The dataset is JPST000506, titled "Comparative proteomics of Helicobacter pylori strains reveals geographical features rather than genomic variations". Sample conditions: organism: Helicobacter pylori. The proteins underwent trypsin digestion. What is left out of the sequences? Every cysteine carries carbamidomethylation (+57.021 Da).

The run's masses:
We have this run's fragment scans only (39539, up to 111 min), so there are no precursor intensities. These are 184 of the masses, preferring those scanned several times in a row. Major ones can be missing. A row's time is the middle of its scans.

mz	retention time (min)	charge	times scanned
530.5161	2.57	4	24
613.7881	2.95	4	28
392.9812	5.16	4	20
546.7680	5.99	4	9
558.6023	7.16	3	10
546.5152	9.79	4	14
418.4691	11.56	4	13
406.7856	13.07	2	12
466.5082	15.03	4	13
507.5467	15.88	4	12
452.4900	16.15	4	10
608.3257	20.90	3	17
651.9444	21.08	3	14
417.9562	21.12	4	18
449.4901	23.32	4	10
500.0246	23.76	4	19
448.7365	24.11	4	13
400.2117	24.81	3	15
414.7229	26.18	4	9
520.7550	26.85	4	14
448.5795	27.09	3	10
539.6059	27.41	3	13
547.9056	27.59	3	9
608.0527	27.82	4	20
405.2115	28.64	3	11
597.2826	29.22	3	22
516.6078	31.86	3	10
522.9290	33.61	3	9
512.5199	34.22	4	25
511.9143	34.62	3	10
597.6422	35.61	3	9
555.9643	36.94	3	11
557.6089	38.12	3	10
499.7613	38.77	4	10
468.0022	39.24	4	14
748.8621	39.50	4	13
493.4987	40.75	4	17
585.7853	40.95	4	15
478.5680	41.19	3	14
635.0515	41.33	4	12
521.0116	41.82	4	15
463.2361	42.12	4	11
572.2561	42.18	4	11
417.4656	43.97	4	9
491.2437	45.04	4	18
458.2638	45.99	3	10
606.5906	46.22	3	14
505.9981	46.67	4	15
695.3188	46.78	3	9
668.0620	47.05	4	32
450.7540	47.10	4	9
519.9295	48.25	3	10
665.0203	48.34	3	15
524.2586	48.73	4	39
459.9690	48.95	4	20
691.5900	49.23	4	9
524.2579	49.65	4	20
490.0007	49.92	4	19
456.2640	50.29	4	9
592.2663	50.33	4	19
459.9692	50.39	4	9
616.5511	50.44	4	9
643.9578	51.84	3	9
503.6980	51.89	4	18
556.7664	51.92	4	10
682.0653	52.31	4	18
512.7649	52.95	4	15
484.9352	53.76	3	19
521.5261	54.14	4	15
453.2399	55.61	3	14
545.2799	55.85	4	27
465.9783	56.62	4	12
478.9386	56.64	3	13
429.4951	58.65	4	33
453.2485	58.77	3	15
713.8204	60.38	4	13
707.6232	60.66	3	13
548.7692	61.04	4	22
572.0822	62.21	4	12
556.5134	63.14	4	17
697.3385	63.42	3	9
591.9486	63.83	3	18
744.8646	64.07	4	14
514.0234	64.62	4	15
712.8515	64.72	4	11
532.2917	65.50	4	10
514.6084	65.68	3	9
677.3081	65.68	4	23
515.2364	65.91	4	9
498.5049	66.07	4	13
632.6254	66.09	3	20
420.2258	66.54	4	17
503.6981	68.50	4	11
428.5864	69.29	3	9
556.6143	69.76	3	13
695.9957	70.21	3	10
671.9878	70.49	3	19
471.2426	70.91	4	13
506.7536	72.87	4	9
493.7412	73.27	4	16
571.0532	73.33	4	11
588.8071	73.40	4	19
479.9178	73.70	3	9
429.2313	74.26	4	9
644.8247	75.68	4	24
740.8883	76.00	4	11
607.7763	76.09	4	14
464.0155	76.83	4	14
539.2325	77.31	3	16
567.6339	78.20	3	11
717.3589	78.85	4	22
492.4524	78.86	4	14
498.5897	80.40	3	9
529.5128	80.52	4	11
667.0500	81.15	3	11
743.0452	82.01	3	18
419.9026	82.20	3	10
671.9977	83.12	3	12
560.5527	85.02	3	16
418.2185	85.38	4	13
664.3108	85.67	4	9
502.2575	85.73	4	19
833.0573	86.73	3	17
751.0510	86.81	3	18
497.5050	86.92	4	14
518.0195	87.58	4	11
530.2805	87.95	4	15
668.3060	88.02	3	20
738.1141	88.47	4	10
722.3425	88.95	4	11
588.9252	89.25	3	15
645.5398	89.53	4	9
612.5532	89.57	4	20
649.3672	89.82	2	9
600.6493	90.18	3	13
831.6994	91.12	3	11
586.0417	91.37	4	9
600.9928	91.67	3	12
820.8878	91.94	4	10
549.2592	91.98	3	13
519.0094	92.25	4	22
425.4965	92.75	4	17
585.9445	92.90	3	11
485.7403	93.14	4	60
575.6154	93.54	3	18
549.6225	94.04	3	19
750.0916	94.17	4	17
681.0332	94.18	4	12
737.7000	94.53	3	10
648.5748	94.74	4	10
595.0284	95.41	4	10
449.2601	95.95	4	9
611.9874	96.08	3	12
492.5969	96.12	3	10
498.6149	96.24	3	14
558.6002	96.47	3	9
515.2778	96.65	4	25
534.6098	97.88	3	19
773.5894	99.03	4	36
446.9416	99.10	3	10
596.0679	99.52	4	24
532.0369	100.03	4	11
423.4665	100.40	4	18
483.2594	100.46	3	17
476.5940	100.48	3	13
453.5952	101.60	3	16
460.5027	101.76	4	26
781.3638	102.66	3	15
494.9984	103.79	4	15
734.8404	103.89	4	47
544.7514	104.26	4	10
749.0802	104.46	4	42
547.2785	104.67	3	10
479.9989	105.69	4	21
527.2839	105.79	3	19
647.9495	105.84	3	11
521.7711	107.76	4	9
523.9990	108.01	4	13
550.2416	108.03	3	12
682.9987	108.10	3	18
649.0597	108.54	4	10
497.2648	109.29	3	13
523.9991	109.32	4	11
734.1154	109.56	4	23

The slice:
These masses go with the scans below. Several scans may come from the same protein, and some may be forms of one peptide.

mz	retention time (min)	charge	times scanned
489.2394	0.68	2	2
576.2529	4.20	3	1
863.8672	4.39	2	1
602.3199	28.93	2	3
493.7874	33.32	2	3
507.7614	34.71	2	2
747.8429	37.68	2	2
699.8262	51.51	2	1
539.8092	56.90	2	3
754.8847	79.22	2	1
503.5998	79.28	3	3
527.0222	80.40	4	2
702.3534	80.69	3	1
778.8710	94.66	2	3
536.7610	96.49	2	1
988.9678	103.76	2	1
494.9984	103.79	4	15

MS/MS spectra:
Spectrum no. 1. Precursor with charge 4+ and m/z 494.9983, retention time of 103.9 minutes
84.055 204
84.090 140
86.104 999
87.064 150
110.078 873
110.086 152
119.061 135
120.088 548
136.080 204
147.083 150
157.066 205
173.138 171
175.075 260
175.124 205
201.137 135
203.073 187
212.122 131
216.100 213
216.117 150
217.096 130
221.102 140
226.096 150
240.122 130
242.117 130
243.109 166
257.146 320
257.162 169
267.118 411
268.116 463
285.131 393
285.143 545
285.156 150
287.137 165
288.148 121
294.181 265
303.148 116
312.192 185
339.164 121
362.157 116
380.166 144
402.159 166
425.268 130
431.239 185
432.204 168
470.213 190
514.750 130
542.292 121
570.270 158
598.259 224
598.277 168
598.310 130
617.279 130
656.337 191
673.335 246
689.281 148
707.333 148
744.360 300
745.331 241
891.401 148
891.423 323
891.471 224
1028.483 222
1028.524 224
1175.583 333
Fragment assignments:
216.12 y3^2
288.15 b3
294.18 y2
431.24 y3
514.75 y8^2
542.29 y4-NH3
617.28 b11^2
656.34 y5-NH3
673.34 y5
689.28 b7
744.36 y6
891.47 y7
1028.52 y8
1175.58 y9
First choice: ISSDTNALFHFANQHFK
Match confidence: firm
From: a variant or close relative of 6-phosphogluconolactonase (pgl, A0AAE7DVF1)

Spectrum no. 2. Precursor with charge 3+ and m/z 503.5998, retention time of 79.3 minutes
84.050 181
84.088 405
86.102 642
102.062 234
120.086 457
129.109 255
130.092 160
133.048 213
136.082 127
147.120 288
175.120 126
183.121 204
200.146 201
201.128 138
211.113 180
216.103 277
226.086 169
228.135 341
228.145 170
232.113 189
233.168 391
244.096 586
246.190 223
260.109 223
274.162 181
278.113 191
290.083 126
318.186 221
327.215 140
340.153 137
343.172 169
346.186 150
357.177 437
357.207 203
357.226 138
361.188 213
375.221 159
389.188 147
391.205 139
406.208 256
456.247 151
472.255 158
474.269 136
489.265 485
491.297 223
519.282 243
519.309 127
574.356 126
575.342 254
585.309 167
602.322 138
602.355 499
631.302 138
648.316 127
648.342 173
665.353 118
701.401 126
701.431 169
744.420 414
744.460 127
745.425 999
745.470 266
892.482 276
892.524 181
Fragment assignments:
246.19 y2
274.16 b2-H2O
357.18 internal-NIE
357.21 y3-H2O
375.22 y3
389.19 b3-NH3
391.21 internal-YNI
406.21 b3
456.25 internal-VLNE
472.26 y4-NH3
489.27 y4
491.30 a4
519.28 b4
585.31 y5-NH3
602.36 y5
631.30 b5-NH3
648.34 b5
701.43 y6
First choice: KYNIECVLNEVK
Match confidence: firm
From: a variant or close relative of Dual-specificity RNA methyltransferase RlmN (rlmN, O25970)

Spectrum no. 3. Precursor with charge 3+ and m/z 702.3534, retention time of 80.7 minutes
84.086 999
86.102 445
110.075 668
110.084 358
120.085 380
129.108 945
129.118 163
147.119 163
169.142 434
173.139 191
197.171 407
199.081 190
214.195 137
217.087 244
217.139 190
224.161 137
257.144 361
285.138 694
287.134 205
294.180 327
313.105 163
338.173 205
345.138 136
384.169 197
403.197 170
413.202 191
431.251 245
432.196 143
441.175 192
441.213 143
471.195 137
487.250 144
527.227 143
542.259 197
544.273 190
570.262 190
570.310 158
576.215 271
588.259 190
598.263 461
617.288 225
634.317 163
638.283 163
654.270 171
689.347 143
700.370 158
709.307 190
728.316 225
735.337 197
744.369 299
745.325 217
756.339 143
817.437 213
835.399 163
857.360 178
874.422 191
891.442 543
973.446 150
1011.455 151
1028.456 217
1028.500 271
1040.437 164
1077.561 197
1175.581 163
Against scan 1, this peptide measures about 128.07 Da heavier. The peaks in common include scan 1's y2, y6 and y9.
Fragment assignments:
214.20 a2
257.14 b5-H2O^2
287.13 internal-TNA
294.18 y2
431.25 y3
432.20 internal-FHF
542.26 y4-NH3
744.37 y6
874.42 y7-NH3
891.44 y7
1011.46 y8-NH3
1028.50 y8
1077.56 b10
1175.58 y9
First choice: KISSDTNALFHFANQHFK
Match confidence: good
From: a variant or close relative of 6-phosphogluconolactonase (pgl, A0AAE7DVF1)

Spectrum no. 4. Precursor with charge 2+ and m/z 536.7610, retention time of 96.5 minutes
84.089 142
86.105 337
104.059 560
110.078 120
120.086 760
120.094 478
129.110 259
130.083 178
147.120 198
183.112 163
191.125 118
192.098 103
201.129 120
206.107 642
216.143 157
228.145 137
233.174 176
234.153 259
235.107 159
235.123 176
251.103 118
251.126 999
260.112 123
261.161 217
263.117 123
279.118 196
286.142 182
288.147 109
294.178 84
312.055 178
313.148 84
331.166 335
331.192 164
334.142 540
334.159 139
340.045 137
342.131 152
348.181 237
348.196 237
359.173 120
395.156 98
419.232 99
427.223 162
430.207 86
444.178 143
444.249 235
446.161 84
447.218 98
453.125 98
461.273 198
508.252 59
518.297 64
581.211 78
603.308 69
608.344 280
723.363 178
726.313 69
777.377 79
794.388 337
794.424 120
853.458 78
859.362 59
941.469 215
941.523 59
Fragment assignments:
130.08 y1-NH3
234.15 y2
251.13 a2
279.12 b2
331.17 y3-NH3
334.14 internal-FAD
348.18 y3
444.25 y4-NH3
447.22 internal-ADFL
461.27 y4
608.34 y5
723.36 y6
777.38 y7-NH3
794.39 y7
941.47 y8
First choice: MFADFLNSK
Match confidence: firm
From: Dual-specificity RNA methyltransferase RlmN (rlmN, O25970)

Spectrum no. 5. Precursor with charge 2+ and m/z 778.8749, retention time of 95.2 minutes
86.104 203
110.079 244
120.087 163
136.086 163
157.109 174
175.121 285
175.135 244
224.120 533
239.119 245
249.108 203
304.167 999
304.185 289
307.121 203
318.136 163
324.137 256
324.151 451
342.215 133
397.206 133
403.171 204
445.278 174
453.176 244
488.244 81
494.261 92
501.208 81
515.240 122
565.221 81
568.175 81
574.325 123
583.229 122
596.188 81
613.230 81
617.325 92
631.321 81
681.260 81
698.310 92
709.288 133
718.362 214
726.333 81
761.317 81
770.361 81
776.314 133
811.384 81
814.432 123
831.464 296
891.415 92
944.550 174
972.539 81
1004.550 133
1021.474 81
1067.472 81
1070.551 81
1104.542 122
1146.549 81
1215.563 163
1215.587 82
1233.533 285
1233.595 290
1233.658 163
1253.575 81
Fragment assignments:
157.11 y1-H2O
175.12 y1
304.17 y2
324.15 b2
403.17 internal-ECL
453.18 b3
613.23 b4
617.33 y10^2
631.32 y5
698.31 a5
718.36 y6
726.33 b5
770.36 parent-NH3^2
814.43 y7-NH3
831.46 y7
944.55 y8
1021.47 b8-H2O
1104.54 y9
1215.59 y10-H2O
1233.60 y10
1253.58 b10
First choice: WHECLISLVDER
Match confidence: firm
From: 6-phosphogluconolactonase (pgl, A0AAE7DVF1)

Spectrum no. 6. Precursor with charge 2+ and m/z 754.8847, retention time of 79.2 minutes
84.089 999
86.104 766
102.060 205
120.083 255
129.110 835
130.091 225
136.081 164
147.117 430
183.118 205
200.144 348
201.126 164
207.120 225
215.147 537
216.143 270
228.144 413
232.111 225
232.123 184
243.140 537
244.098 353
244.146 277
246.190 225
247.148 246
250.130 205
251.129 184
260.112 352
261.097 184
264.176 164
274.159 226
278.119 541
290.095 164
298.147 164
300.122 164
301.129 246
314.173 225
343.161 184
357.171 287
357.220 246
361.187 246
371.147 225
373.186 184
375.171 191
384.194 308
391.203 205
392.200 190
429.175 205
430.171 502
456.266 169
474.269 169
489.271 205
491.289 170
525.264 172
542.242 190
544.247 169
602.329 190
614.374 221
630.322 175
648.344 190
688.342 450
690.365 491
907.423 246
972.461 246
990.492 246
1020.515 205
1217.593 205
Same neutral mass as scan 2, in a different charge state and at about the same time. Shared peaks include scan 2's b5, y2 and y4.
Fragment assignments:
130.09 y1-NH3
147.12 y1
246.19 y2
264.18 a2
274.16 b2-H2O
357.22 y3-H2O
489.27 y4
602.33 y5
630.32 b5-H2O
648.34 b5
907.42 b7
972.46 y8-H2O
990.49 y8
1020.52 b8
1217.59 y10
First choice: KYNIECVLNEVK
Match confidence: firm
From: a variant or close relative of Dual-specificity RNA methyltransferase RlmN (rlmN, O25970)

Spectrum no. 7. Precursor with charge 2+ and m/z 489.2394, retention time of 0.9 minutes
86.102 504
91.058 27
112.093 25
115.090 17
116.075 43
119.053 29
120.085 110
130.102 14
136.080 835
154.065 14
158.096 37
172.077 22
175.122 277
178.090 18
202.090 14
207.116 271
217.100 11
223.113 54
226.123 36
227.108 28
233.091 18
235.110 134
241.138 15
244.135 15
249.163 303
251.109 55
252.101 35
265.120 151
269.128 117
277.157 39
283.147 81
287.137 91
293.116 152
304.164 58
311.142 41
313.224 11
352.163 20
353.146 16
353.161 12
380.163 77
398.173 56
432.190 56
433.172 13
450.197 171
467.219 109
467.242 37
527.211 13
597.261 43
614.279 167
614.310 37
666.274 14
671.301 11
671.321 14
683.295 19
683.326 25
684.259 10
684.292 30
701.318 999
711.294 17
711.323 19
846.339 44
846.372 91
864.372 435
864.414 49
Fragment assignments:
158.10 y1-NH3
175.12 y1
235.11 internal-SF
249.16 a2
277.16 b2
287.14 y2-NH3
304.16 y2
380.16 internal-YSF-H2O
398.17 internal-YSF
450.20 y3-NH3
467.22 y3
527.21 internal-SFYE
597.26 y4-NH3
614.28 y4
683.33 y5-H2O
684.29 y5-NH3
701.32 y5
846.37 y6-H2O
864.37 y6
First choice: IYSFYER
Match confidence: firm
From: C4-type zinc ribbon domain-containing protein (BB468_03490, A0A2A6YGR9)

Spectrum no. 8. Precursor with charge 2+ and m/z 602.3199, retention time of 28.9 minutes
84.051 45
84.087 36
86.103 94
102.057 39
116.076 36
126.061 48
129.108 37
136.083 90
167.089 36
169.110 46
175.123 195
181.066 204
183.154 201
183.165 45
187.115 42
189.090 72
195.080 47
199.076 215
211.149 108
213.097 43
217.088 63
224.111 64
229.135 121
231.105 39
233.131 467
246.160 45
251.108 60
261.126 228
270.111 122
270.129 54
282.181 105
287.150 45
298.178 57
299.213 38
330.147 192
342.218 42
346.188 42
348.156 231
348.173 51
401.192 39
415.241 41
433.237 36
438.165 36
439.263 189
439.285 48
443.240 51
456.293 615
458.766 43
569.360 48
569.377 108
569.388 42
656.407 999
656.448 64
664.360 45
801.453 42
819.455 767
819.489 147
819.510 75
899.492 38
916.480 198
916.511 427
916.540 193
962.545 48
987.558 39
Fragment assignments:
102.06 a1
175.12 y1
189.09 a2
199.08 b2-H2O
217.09 b2
229.14 y2-NH3
233.13 internal-PY-CO
246.16 y2
261.13 internal-PY
270.11 b3-H2O
282.18 internal-PIA
298.18 internal-SLP
330.15 internal-PYS-H2O
342.22 y3-NH3
348.16 internal-PYS
439.26 y4-NH3
456.29 y4
458.77 y8^2
569.38 y5
656.41 y6
801.45 y7-H2O
819.49 y7
899.49 y8-NH3
916.51 y8
987.56 y9
First choice: ESAPYSLPIAR
Match confidence: firm
From: 6-phosphogluconolactonase (pgl, A0AAE7DVF1)

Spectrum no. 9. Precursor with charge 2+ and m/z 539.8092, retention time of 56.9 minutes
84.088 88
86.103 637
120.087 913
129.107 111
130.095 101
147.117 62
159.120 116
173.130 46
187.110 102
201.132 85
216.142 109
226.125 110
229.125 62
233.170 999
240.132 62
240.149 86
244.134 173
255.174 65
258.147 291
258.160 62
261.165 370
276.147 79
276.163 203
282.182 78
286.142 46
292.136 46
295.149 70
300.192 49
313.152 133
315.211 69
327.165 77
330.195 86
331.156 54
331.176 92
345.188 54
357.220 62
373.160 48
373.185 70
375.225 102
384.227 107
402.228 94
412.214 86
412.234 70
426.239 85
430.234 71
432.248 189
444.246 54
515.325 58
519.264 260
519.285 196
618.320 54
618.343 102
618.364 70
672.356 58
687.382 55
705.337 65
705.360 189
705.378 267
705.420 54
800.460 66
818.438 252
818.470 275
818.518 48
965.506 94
Fragment assignments:
129.11 y1-H2O
147.12 y1
226.13 internal-VSG-H2O
233.17 a2
244.13 internal-VSG
258.15 y2-H2O
261.17 b2
276.16 y2
282.18 internal-LSV-H2O
286.14 internal-GVE
300.19 internal-LSV
357.22 y3-H2O
375.23 y3
432.25 y4
519.29 y5
618.34 y6
687.38 y7-H2O
705.38 y7
800.46 y8-H2O
818.47 y8
965.51 y9
First choice: LFLSVSGVEK
Match confidence: firm
From: a variant or close relative of 6-phosphogluconolactonase (pgl, A0AAE7DVF1)

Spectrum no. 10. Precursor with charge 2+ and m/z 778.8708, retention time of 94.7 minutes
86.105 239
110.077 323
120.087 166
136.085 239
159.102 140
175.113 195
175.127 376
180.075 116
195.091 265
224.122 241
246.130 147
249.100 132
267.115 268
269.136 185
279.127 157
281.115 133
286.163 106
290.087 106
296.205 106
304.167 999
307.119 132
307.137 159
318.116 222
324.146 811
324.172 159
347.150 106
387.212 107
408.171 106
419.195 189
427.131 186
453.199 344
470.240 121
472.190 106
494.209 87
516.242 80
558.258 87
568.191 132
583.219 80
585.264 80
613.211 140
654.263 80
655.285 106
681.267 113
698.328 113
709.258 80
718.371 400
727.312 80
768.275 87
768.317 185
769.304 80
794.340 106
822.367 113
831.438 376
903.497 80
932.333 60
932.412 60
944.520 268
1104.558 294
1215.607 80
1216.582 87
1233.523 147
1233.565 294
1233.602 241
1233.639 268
Same precursor as scan 5. Shared peaks include that scan's b2, y2, y6, y9 and y10.
Fragment assignments:
175.11 y1
304.17 y2
324.15 b2
419.20 y3
427.13 internal-HEC
453.20 b3
516.24 internal-ECLI
613.21 b4
718.37 y6
831.44 y7
944.52 y8
1104.56 y9
1215.61 y10-H2O
1216.58 y10-NH3
1233.60 y10
First choice: WHECLISLVDER
Match confidence: firm
From: 6-phosphogluconolactonase (pgl, A0AAE7DVF1)

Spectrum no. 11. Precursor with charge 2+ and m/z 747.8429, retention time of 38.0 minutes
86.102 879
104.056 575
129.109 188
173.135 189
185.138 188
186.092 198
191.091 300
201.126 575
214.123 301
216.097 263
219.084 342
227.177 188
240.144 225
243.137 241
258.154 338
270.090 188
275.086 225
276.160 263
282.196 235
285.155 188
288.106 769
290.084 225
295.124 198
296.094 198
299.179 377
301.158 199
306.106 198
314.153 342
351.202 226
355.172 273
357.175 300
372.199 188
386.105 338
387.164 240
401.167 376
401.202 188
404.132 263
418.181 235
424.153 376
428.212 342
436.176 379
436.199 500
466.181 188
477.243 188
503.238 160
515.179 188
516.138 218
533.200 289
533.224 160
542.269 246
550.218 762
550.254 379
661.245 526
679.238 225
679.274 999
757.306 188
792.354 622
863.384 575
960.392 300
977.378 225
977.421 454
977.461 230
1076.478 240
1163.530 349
Fragment assignments:
173.14 a2
201.13 b2
258.15 y2-H2O
276.16 y2
285.16 internal-VNA
306.11 internal-SMS
314.15 b3-H2O
357.18 internal-LEN
401.17 b4-H2O
418.18 y3-H2O
428.21 internal-NALE
436.18 y3
533.20 y4-NH3
550.22 y4
661.25 y5-H2O
679.27 y5
792.35 y6
863.38 y7
960.39 y8-NH3
977.42 y8
1076.48 y9
1163.53 y10
First choice: LSMSVNALENCEK
Match confidence: firm
From: 6-phosphogluconolactonase (pgl, A0AAE7DVF1)

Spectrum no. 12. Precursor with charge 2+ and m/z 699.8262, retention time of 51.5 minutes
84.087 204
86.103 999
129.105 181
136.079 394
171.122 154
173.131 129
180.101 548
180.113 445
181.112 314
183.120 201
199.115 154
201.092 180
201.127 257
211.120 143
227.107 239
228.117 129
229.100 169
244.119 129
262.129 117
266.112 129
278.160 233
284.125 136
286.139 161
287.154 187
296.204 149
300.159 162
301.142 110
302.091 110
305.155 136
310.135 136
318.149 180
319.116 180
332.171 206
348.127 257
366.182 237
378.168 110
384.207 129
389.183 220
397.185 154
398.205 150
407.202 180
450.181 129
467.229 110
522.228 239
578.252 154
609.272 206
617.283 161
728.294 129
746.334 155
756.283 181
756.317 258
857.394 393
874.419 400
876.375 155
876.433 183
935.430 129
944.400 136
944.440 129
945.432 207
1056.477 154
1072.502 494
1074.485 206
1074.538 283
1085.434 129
Fragment assignments:
129.11 y1-H2O
173.13 a2
183.12 b2-H2O
201.13 b2
278.16 y2
296.20 b3-H2O
389.18 y3-H2O
407.20 y3
522.23 y4
609.27 y5
756.32 y6
857.39 y7
1085.43 y9
First choice: ISLNNTFSDEMK
Match confidence: firm
From: Uncharacterized protein (F7218_05855, A0A0L0Q6R1)

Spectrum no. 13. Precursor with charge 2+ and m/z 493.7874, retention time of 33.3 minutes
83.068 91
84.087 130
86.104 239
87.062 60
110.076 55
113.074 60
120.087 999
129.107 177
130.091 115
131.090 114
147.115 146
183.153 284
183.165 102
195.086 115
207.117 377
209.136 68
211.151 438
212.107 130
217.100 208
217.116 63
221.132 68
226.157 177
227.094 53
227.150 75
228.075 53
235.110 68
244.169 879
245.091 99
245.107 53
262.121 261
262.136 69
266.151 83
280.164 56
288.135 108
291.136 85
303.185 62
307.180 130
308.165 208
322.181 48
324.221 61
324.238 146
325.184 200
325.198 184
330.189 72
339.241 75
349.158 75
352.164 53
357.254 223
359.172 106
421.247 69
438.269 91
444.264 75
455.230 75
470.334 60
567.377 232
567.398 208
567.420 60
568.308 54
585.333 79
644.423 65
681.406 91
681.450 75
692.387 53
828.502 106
Fragment assignments:
129.11 y1-H2O
130.09 y1-NH3
147.12 y1
226.16 y2-H2O
227.15 y2-NH3
244.17 y2
288.14 b3-H2O
339.24 y3-H2O
349.16 internal-SFN
357.25 y3
359.17 internal-FNP
438.27 internal-NPLL
470.33 y4
567.38 y5
681.45 y6
828.50 y7
First choice: ASFNPLLPK
Match confidence: firm
From: a variant or close relative of 6-phosphogluconolactonase (pgl, A0AAE7DVF1)

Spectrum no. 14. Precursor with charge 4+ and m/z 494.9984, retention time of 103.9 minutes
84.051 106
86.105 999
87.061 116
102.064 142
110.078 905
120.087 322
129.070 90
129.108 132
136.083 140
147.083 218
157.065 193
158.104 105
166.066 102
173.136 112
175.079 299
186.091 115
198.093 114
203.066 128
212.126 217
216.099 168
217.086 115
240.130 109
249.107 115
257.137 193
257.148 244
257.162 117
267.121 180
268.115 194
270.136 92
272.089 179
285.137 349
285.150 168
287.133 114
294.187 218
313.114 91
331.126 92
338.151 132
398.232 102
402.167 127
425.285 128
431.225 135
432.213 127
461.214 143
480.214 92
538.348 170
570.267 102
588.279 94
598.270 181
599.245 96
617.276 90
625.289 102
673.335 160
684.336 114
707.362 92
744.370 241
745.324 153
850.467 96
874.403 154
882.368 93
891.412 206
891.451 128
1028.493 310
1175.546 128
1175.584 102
The same precursor as scan 1 and at about the same time. The peaks in common include scan 1's b11^2, y2, y5, y6, y7 and y9.
Fragment assignments:
270.14 b3-H2O
294.19 y2
431.23 y3
588.28 y9^2
617.28 b11^2
673.34 y5
744.37 y6
874.40 y7-NH3
891.45 y7
1028.49 y8
1175.58 y9
First choice: ISSDTNALFHFANQHFK
Match confidence: good
From: a variant or close relative of 6-phosphogluconolactonase (pgl, A0AAE7DVF1)

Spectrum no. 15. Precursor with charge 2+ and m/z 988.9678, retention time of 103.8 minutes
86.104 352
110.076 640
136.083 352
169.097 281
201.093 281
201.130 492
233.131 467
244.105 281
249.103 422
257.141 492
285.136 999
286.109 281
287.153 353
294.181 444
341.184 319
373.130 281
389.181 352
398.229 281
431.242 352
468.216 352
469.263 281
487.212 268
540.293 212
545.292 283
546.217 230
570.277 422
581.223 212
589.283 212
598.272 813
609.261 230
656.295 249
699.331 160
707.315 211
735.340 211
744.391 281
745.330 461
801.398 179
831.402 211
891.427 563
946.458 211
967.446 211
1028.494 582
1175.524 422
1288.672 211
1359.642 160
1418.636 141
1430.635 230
Against scan 3, the neutral mass is about 128.12 Da lighter. Shared peaks include scan 3's y2, y3, y7 and y8.
Fragment assignments:
201.13 b2
294.18 y2
431.24 y3
469.26 internal-ALFH
545.29 internal-LFHF
656.30 y5-NH3
744.39 y6
891.43 y7
1028.49 y8
1288.67 y10
1359.64 y11
1418.64 b13
First choice: ISSDTNALFHFANQHFK
Match confidence: firm
From: a variant or close relative of 6-phosphogluconolactonase (pgl, A0AAE7DVF1)

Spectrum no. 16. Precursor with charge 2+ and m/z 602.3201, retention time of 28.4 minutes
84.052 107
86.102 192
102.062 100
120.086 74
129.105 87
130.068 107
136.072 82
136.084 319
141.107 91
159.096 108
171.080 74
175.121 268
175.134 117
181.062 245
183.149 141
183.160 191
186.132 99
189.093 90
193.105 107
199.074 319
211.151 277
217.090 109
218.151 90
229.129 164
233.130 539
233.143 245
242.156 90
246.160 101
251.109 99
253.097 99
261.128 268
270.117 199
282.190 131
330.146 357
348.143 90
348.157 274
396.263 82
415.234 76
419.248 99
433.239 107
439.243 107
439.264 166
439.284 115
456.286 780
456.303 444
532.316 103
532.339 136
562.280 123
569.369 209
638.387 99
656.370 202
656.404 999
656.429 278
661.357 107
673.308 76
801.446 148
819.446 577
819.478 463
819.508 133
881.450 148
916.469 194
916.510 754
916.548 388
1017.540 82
Same precursor as scan 8. The peaks in common include that scan's b2, y1, y2, y4, y5, y6, y7 and y8.
Fragment assignments:
175.12 y1
189.09 a2
199.07 b2-H2O
217.09 b2
229.13 y2-NH3
246.16 y2
270.12 b3-H2O
330.15 internal-PYS-H2O
348.16 internal-PYS
439.26 y4-NH3
456.29 y4
569.37 y5
638.39 y6-H2O
656.40 y6
801.45 y7-H2O
819.48 y7
916.51 y8
First choice: ESAPYSLPIAR
Match confidence: firm
From: 6-phosphogluconolactonase (pgl, A0AAE7DVF1)

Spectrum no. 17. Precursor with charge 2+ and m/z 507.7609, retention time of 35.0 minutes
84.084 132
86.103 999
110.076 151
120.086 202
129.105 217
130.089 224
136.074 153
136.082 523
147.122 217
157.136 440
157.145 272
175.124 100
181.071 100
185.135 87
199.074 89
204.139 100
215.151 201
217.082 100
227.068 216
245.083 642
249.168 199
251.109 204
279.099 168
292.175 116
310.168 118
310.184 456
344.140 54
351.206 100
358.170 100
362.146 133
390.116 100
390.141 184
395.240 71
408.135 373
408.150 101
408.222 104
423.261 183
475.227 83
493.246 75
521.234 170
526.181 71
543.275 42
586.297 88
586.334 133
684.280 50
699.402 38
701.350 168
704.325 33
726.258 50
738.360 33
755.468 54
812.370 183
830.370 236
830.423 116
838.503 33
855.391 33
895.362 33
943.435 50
Fragment assignments:
84.08 imm(K-NH3)
129.11 y1-H2O
130.09 y1-NH3
136.07 imm(Y)
157.14 a2
185.14 b2
310.18 y2
358.17 internal-IED
408.15 internal-EDY
423.26 y3
521.23 internal-IEDY
586.33 y4
701.35 y5
812.37 y6-H2O
830.37 y6
First choice: AIEDYLYK
Match confidence: firm
From: Sensor histidine kinase ArsS (arsS, O24972)

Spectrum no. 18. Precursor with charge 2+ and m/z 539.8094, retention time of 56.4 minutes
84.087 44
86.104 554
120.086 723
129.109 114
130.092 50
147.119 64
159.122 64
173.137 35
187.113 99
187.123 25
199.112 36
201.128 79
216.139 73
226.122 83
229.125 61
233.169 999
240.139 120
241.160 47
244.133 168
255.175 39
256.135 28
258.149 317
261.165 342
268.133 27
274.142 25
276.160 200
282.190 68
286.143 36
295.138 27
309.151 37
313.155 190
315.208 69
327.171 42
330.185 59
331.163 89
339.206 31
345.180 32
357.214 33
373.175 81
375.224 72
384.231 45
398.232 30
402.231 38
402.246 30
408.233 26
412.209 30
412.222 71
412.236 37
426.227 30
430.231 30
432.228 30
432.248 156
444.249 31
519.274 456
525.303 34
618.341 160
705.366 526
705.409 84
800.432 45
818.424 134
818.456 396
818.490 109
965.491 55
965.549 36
Same precursor as scan 9. The peaks in common include scan 9's b2, y2, y3, y4, y5, y6, y7 and y8.
Fragment assignments:
201.13 internal-LS
226.12 internal-VSG-H2O
233.17 a2
244.13 internal-VSG
258.15 y2-H2O
261.17 b2
268.13 internal-GVE-H2O
274.14 internal-SVS
276.16 y2
286.14 internal-GVE
331.16 internal-SVSG
357.21 y3-H2O
373.18 internal-SGVE
375.22 y3
432.25 y4
519.27 y5
618.34 y6
705.37 y7
800.43 y8-H2O
818.46 y8
965.55 y9
First choice: LFLSVSGVEK
Match confidence: firm
From: a variant or close relative of 6-phosphogluconolactonase (pgl, A0AAE7DVF1)

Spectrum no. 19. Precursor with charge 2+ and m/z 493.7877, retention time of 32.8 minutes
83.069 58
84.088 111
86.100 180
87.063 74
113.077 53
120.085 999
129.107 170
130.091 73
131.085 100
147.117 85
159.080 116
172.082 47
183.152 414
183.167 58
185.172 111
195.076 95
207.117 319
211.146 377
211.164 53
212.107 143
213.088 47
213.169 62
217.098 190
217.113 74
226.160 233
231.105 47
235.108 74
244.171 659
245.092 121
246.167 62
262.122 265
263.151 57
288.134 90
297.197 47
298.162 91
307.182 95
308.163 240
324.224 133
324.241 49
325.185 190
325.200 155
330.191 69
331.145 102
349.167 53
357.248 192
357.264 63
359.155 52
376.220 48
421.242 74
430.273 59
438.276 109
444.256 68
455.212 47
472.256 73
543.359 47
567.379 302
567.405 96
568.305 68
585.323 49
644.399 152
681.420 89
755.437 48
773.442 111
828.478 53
The same precursor as scan 13. Shared peaks include that scan's y1, y2, y3 and y5.
Fragment assignments:
130.09 y1-NH3
131.09 a2
147.12 y1
159.08 b2
244.17 y2
288.13 b3-H2O
324.22 internal-PLL
325.19 internal-NPL
357.25 y3
438.28 internal-NPLL
472.26 internal-FNPL
567.38 y5
681.42 y6
828.48 y7
First choice: ASFNPLLPK
Match confidence: firm
From: a variant or close relative of 6-phosphogluconolactonase (pgl, A0AAE7DVF1)
Probable second peptide in the scan: VLETIAALR (2+), giving y4 430.27, y5 543.36, y6 644.40, y7 773.44

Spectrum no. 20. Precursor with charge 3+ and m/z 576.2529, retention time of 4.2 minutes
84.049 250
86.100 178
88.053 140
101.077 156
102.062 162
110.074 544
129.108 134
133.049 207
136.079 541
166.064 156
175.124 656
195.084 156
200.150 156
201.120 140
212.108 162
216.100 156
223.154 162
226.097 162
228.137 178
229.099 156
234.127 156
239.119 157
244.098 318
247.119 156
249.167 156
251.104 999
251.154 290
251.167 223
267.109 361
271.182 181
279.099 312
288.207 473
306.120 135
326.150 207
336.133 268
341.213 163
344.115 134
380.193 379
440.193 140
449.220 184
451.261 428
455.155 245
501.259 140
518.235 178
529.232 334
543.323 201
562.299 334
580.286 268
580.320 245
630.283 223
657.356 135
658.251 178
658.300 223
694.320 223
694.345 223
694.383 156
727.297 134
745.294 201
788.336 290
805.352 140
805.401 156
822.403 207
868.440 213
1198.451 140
Fragment assignments:
175.12 y1
251.10 a2
271.18 y2-NH3
279.10 b2
288.21 y2
380.19 internal-LHE
451.26 y3
529.23 b4
562.30 y4-H2O
580.32 y4
630.28 a5
658.30 b5
694.35 y5
727.30 b6-H2O
745.29 b6
805.40 y6-NH3
822.40 y6
First choice: DYLHESCQNEYLR
Match confidence: firm
From: Uncharacterized protein (F7218_05855, A0A0L0Q6R1)

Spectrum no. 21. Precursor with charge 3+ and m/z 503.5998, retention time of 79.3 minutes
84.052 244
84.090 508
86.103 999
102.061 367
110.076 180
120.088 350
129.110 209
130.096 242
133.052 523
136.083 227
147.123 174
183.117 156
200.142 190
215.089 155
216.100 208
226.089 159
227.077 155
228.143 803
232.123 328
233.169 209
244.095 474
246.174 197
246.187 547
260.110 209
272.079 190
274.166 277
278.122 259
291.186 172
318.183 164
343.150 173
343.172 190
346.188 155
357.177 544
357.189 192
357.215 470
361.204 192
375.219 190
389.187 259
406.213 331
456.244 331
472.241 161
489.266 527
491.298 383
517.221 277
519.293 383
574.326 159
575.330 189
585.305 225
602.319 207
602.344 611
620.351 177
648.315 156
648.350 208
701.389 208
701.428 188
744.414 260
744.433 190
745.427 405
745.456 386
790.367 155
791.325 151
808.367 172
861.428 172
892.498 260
Same precursor as scan 2 and at about the same time. Recurring here: that scan's b3, b4, b5, y2, y3, y4, y5 and y6.
Fragment assignments:
246.19 y2
274.17 b2-H2O
357.18 internal-NIE
357.22 y3-H2O
375.22 y3
389.19 b3-NH3
406.21 b3
456.24 internal-VLNE
472.24 y4-NH3
489.27 y4
491.30 a4
519.29 b4
585.31 y5-NH3
602.34 y5
648.35 b5
701.43 y6
790.37 b6-H2O
791.33 b6-NH3
808.37 b6
861.43 y7
First choice: KYNIECVLNEVK
Match confidence: firm
From: a variant or close relative of Dual-specificity RNA methyltransferase RlmN (rlmN, O25970)

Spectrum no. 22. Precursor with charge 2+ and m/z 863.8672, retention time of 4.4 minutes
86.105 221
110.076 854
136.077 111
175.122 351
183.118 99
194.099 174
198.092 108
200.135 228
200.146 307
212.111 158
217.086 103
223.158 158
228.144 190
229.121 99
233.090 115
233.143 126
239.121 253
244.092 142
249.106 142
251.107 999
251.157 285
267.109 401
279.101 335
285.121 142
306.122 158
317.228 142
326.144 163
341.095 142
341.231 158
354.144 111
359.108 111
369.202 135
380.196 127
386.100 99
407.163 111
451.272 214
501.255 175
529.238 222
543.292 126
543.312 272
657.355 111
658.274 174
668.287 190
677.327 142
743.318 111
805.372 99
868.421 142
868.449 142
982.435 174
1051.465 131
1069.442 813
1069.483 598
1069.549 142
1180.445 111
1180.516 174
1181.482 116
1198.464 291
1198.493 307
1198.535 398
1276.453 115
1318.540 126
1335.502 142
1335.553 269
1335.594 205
The same neutral mass as scan 20, in a different charge state and at about the same time. The peaks in common include that scan's b2, b4, y1 and y3.
Fragment assignments:
136.08 imm(Y)
175.12 y1
251.11 a2
279.10 b2
354.14 internal-HES
380.20 internal-LHE
407.16 internal-NEY
451.27 y3
501.26 a4
529.24 b4
658.27 b5
668.29 y10^2
677.33 y5-NH3
805.37 y6-NH3
982.44 y7
1051.47 y8-H2O
1069.48 y8
1180.52 y9-H2O
1181.48 y9-NH3
1198.54 y9
1276.45 b10
1318.54 y10-NH3
1335.59 y10
First choice: DYLHESCQNEYLR
Match confidence: firm
From: Uncharacterized protein (F7218_05855, A0A0L0Q6R1)

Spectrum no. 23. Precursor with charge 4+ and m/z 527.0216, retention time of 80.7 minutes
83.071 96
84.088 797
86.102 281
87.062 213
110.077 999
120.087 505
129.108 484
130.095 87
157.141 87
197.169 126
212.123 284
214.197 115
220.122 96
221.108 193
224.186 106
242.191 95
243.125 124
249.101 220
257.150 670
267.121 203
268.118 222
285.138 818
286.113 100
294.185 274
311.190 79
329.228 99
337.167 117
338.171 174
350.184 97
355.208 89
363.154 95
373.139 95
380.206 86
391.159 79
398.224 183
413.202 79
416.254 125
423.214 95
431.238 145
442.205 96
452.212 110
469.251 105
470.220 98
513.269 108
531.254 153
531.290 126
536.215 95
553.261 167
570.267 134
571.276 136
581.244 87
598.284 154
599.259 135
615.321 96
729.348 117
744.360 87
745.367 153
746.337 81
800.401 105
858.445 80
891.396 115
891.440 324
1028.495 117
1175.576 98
The same neutral mass as scan 3, at another charge and at about the same time. Shared peaks include that scan's y2, y6, y7, y8 and y9.
Fragment assignments:
214.20 a2
242.19 b2
294.19 y2
329.23 b3
337.17 y5^2
398.22 b4-H2O
416.25 b4
431.24 y3
513.27 b5-H2O
531.29 b5
615.32 b6-NH3
729.35 b7-NH3
744.36 y6
800.40 b8-NH3
891.44 y7
1028.50 y8
1175.58 y9
First choice: KISSDTNALFHFANQHFK
Match confidence: firm
From: a variant or close relative of 6-phosphogluconolactonase (pgl, A0AAE7DVF1)

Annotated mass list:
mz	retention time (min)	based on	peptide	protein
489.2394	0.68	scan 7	IYSFYER	C4-type zinc ribbon domain-containing protein (A0A2A6YGR9)
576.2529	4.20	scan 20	DYLHESCQNEYLR	Uncharacterized protein (A0A0L0Q6R1)
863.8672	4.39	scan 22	DYLHESCQNEYLR	Uncharacterized protein (A0A0L0Q6R1)
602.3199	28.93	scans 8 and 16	ESAPYSLPIAR	pgl
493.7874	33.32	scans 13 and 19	ASFNPLLPK	a variant or close relative of pgl
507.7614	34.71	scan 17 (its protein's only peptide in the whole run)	AIEDYLYK	arsS (rests on one peptide)
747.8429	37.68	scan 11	LSMSVNALENCEK	pgl
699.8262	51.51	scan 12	ISLNNTFSDEMK	Uncharacterized protein (A0A0L0Q6R1)
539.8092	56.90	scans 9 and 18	LFLSVSGVEK	a variant or close relative of pgl
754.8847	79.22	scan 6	KYNIECVLNEVK	a variant or close relative of rlmN
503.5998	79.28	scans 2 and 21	KYNIECVLNEVK	a variant or close relative of rlmN
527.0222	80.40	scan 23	KISSDTNALFHFANQHFK	a variant or close relative of pgl
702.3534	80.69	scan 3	KISSDTNALFHFANQHFK	a variant or close relative of pgl
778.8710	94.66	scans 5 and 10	WHECLISLVDER	pgl
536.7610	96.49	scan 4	MFADFLNSK	rlmN
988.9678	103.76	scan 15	ISSDTNALFHFANQHFK	a variant or close relative of pgl
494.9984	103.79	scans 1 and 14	ISSDTNALFHFANQHFK	a variant or close relative of pgl

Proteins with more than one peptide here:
- Scans 1, 3, 5, 8, 9, 10, 11, 13, 14, 15, 16, 18, 19 and 23: 7 peptides of 6-phosphogluconolactonase (pgl, A0AAE7DVF1) or of its close relatives.
- Scans 2, 4, 6 and 21: 2 peptides of Dual-specificity RNA methyltransferase RlmN (rlmN, O25970) or of its close relatives.
- Scans 12, 20 and 22: 2 peptides of Uncharacterized protein (F7218_05855, A0A0L0Q6R1). These scans cover residues 19-30 and 50-62 of its 78 residues.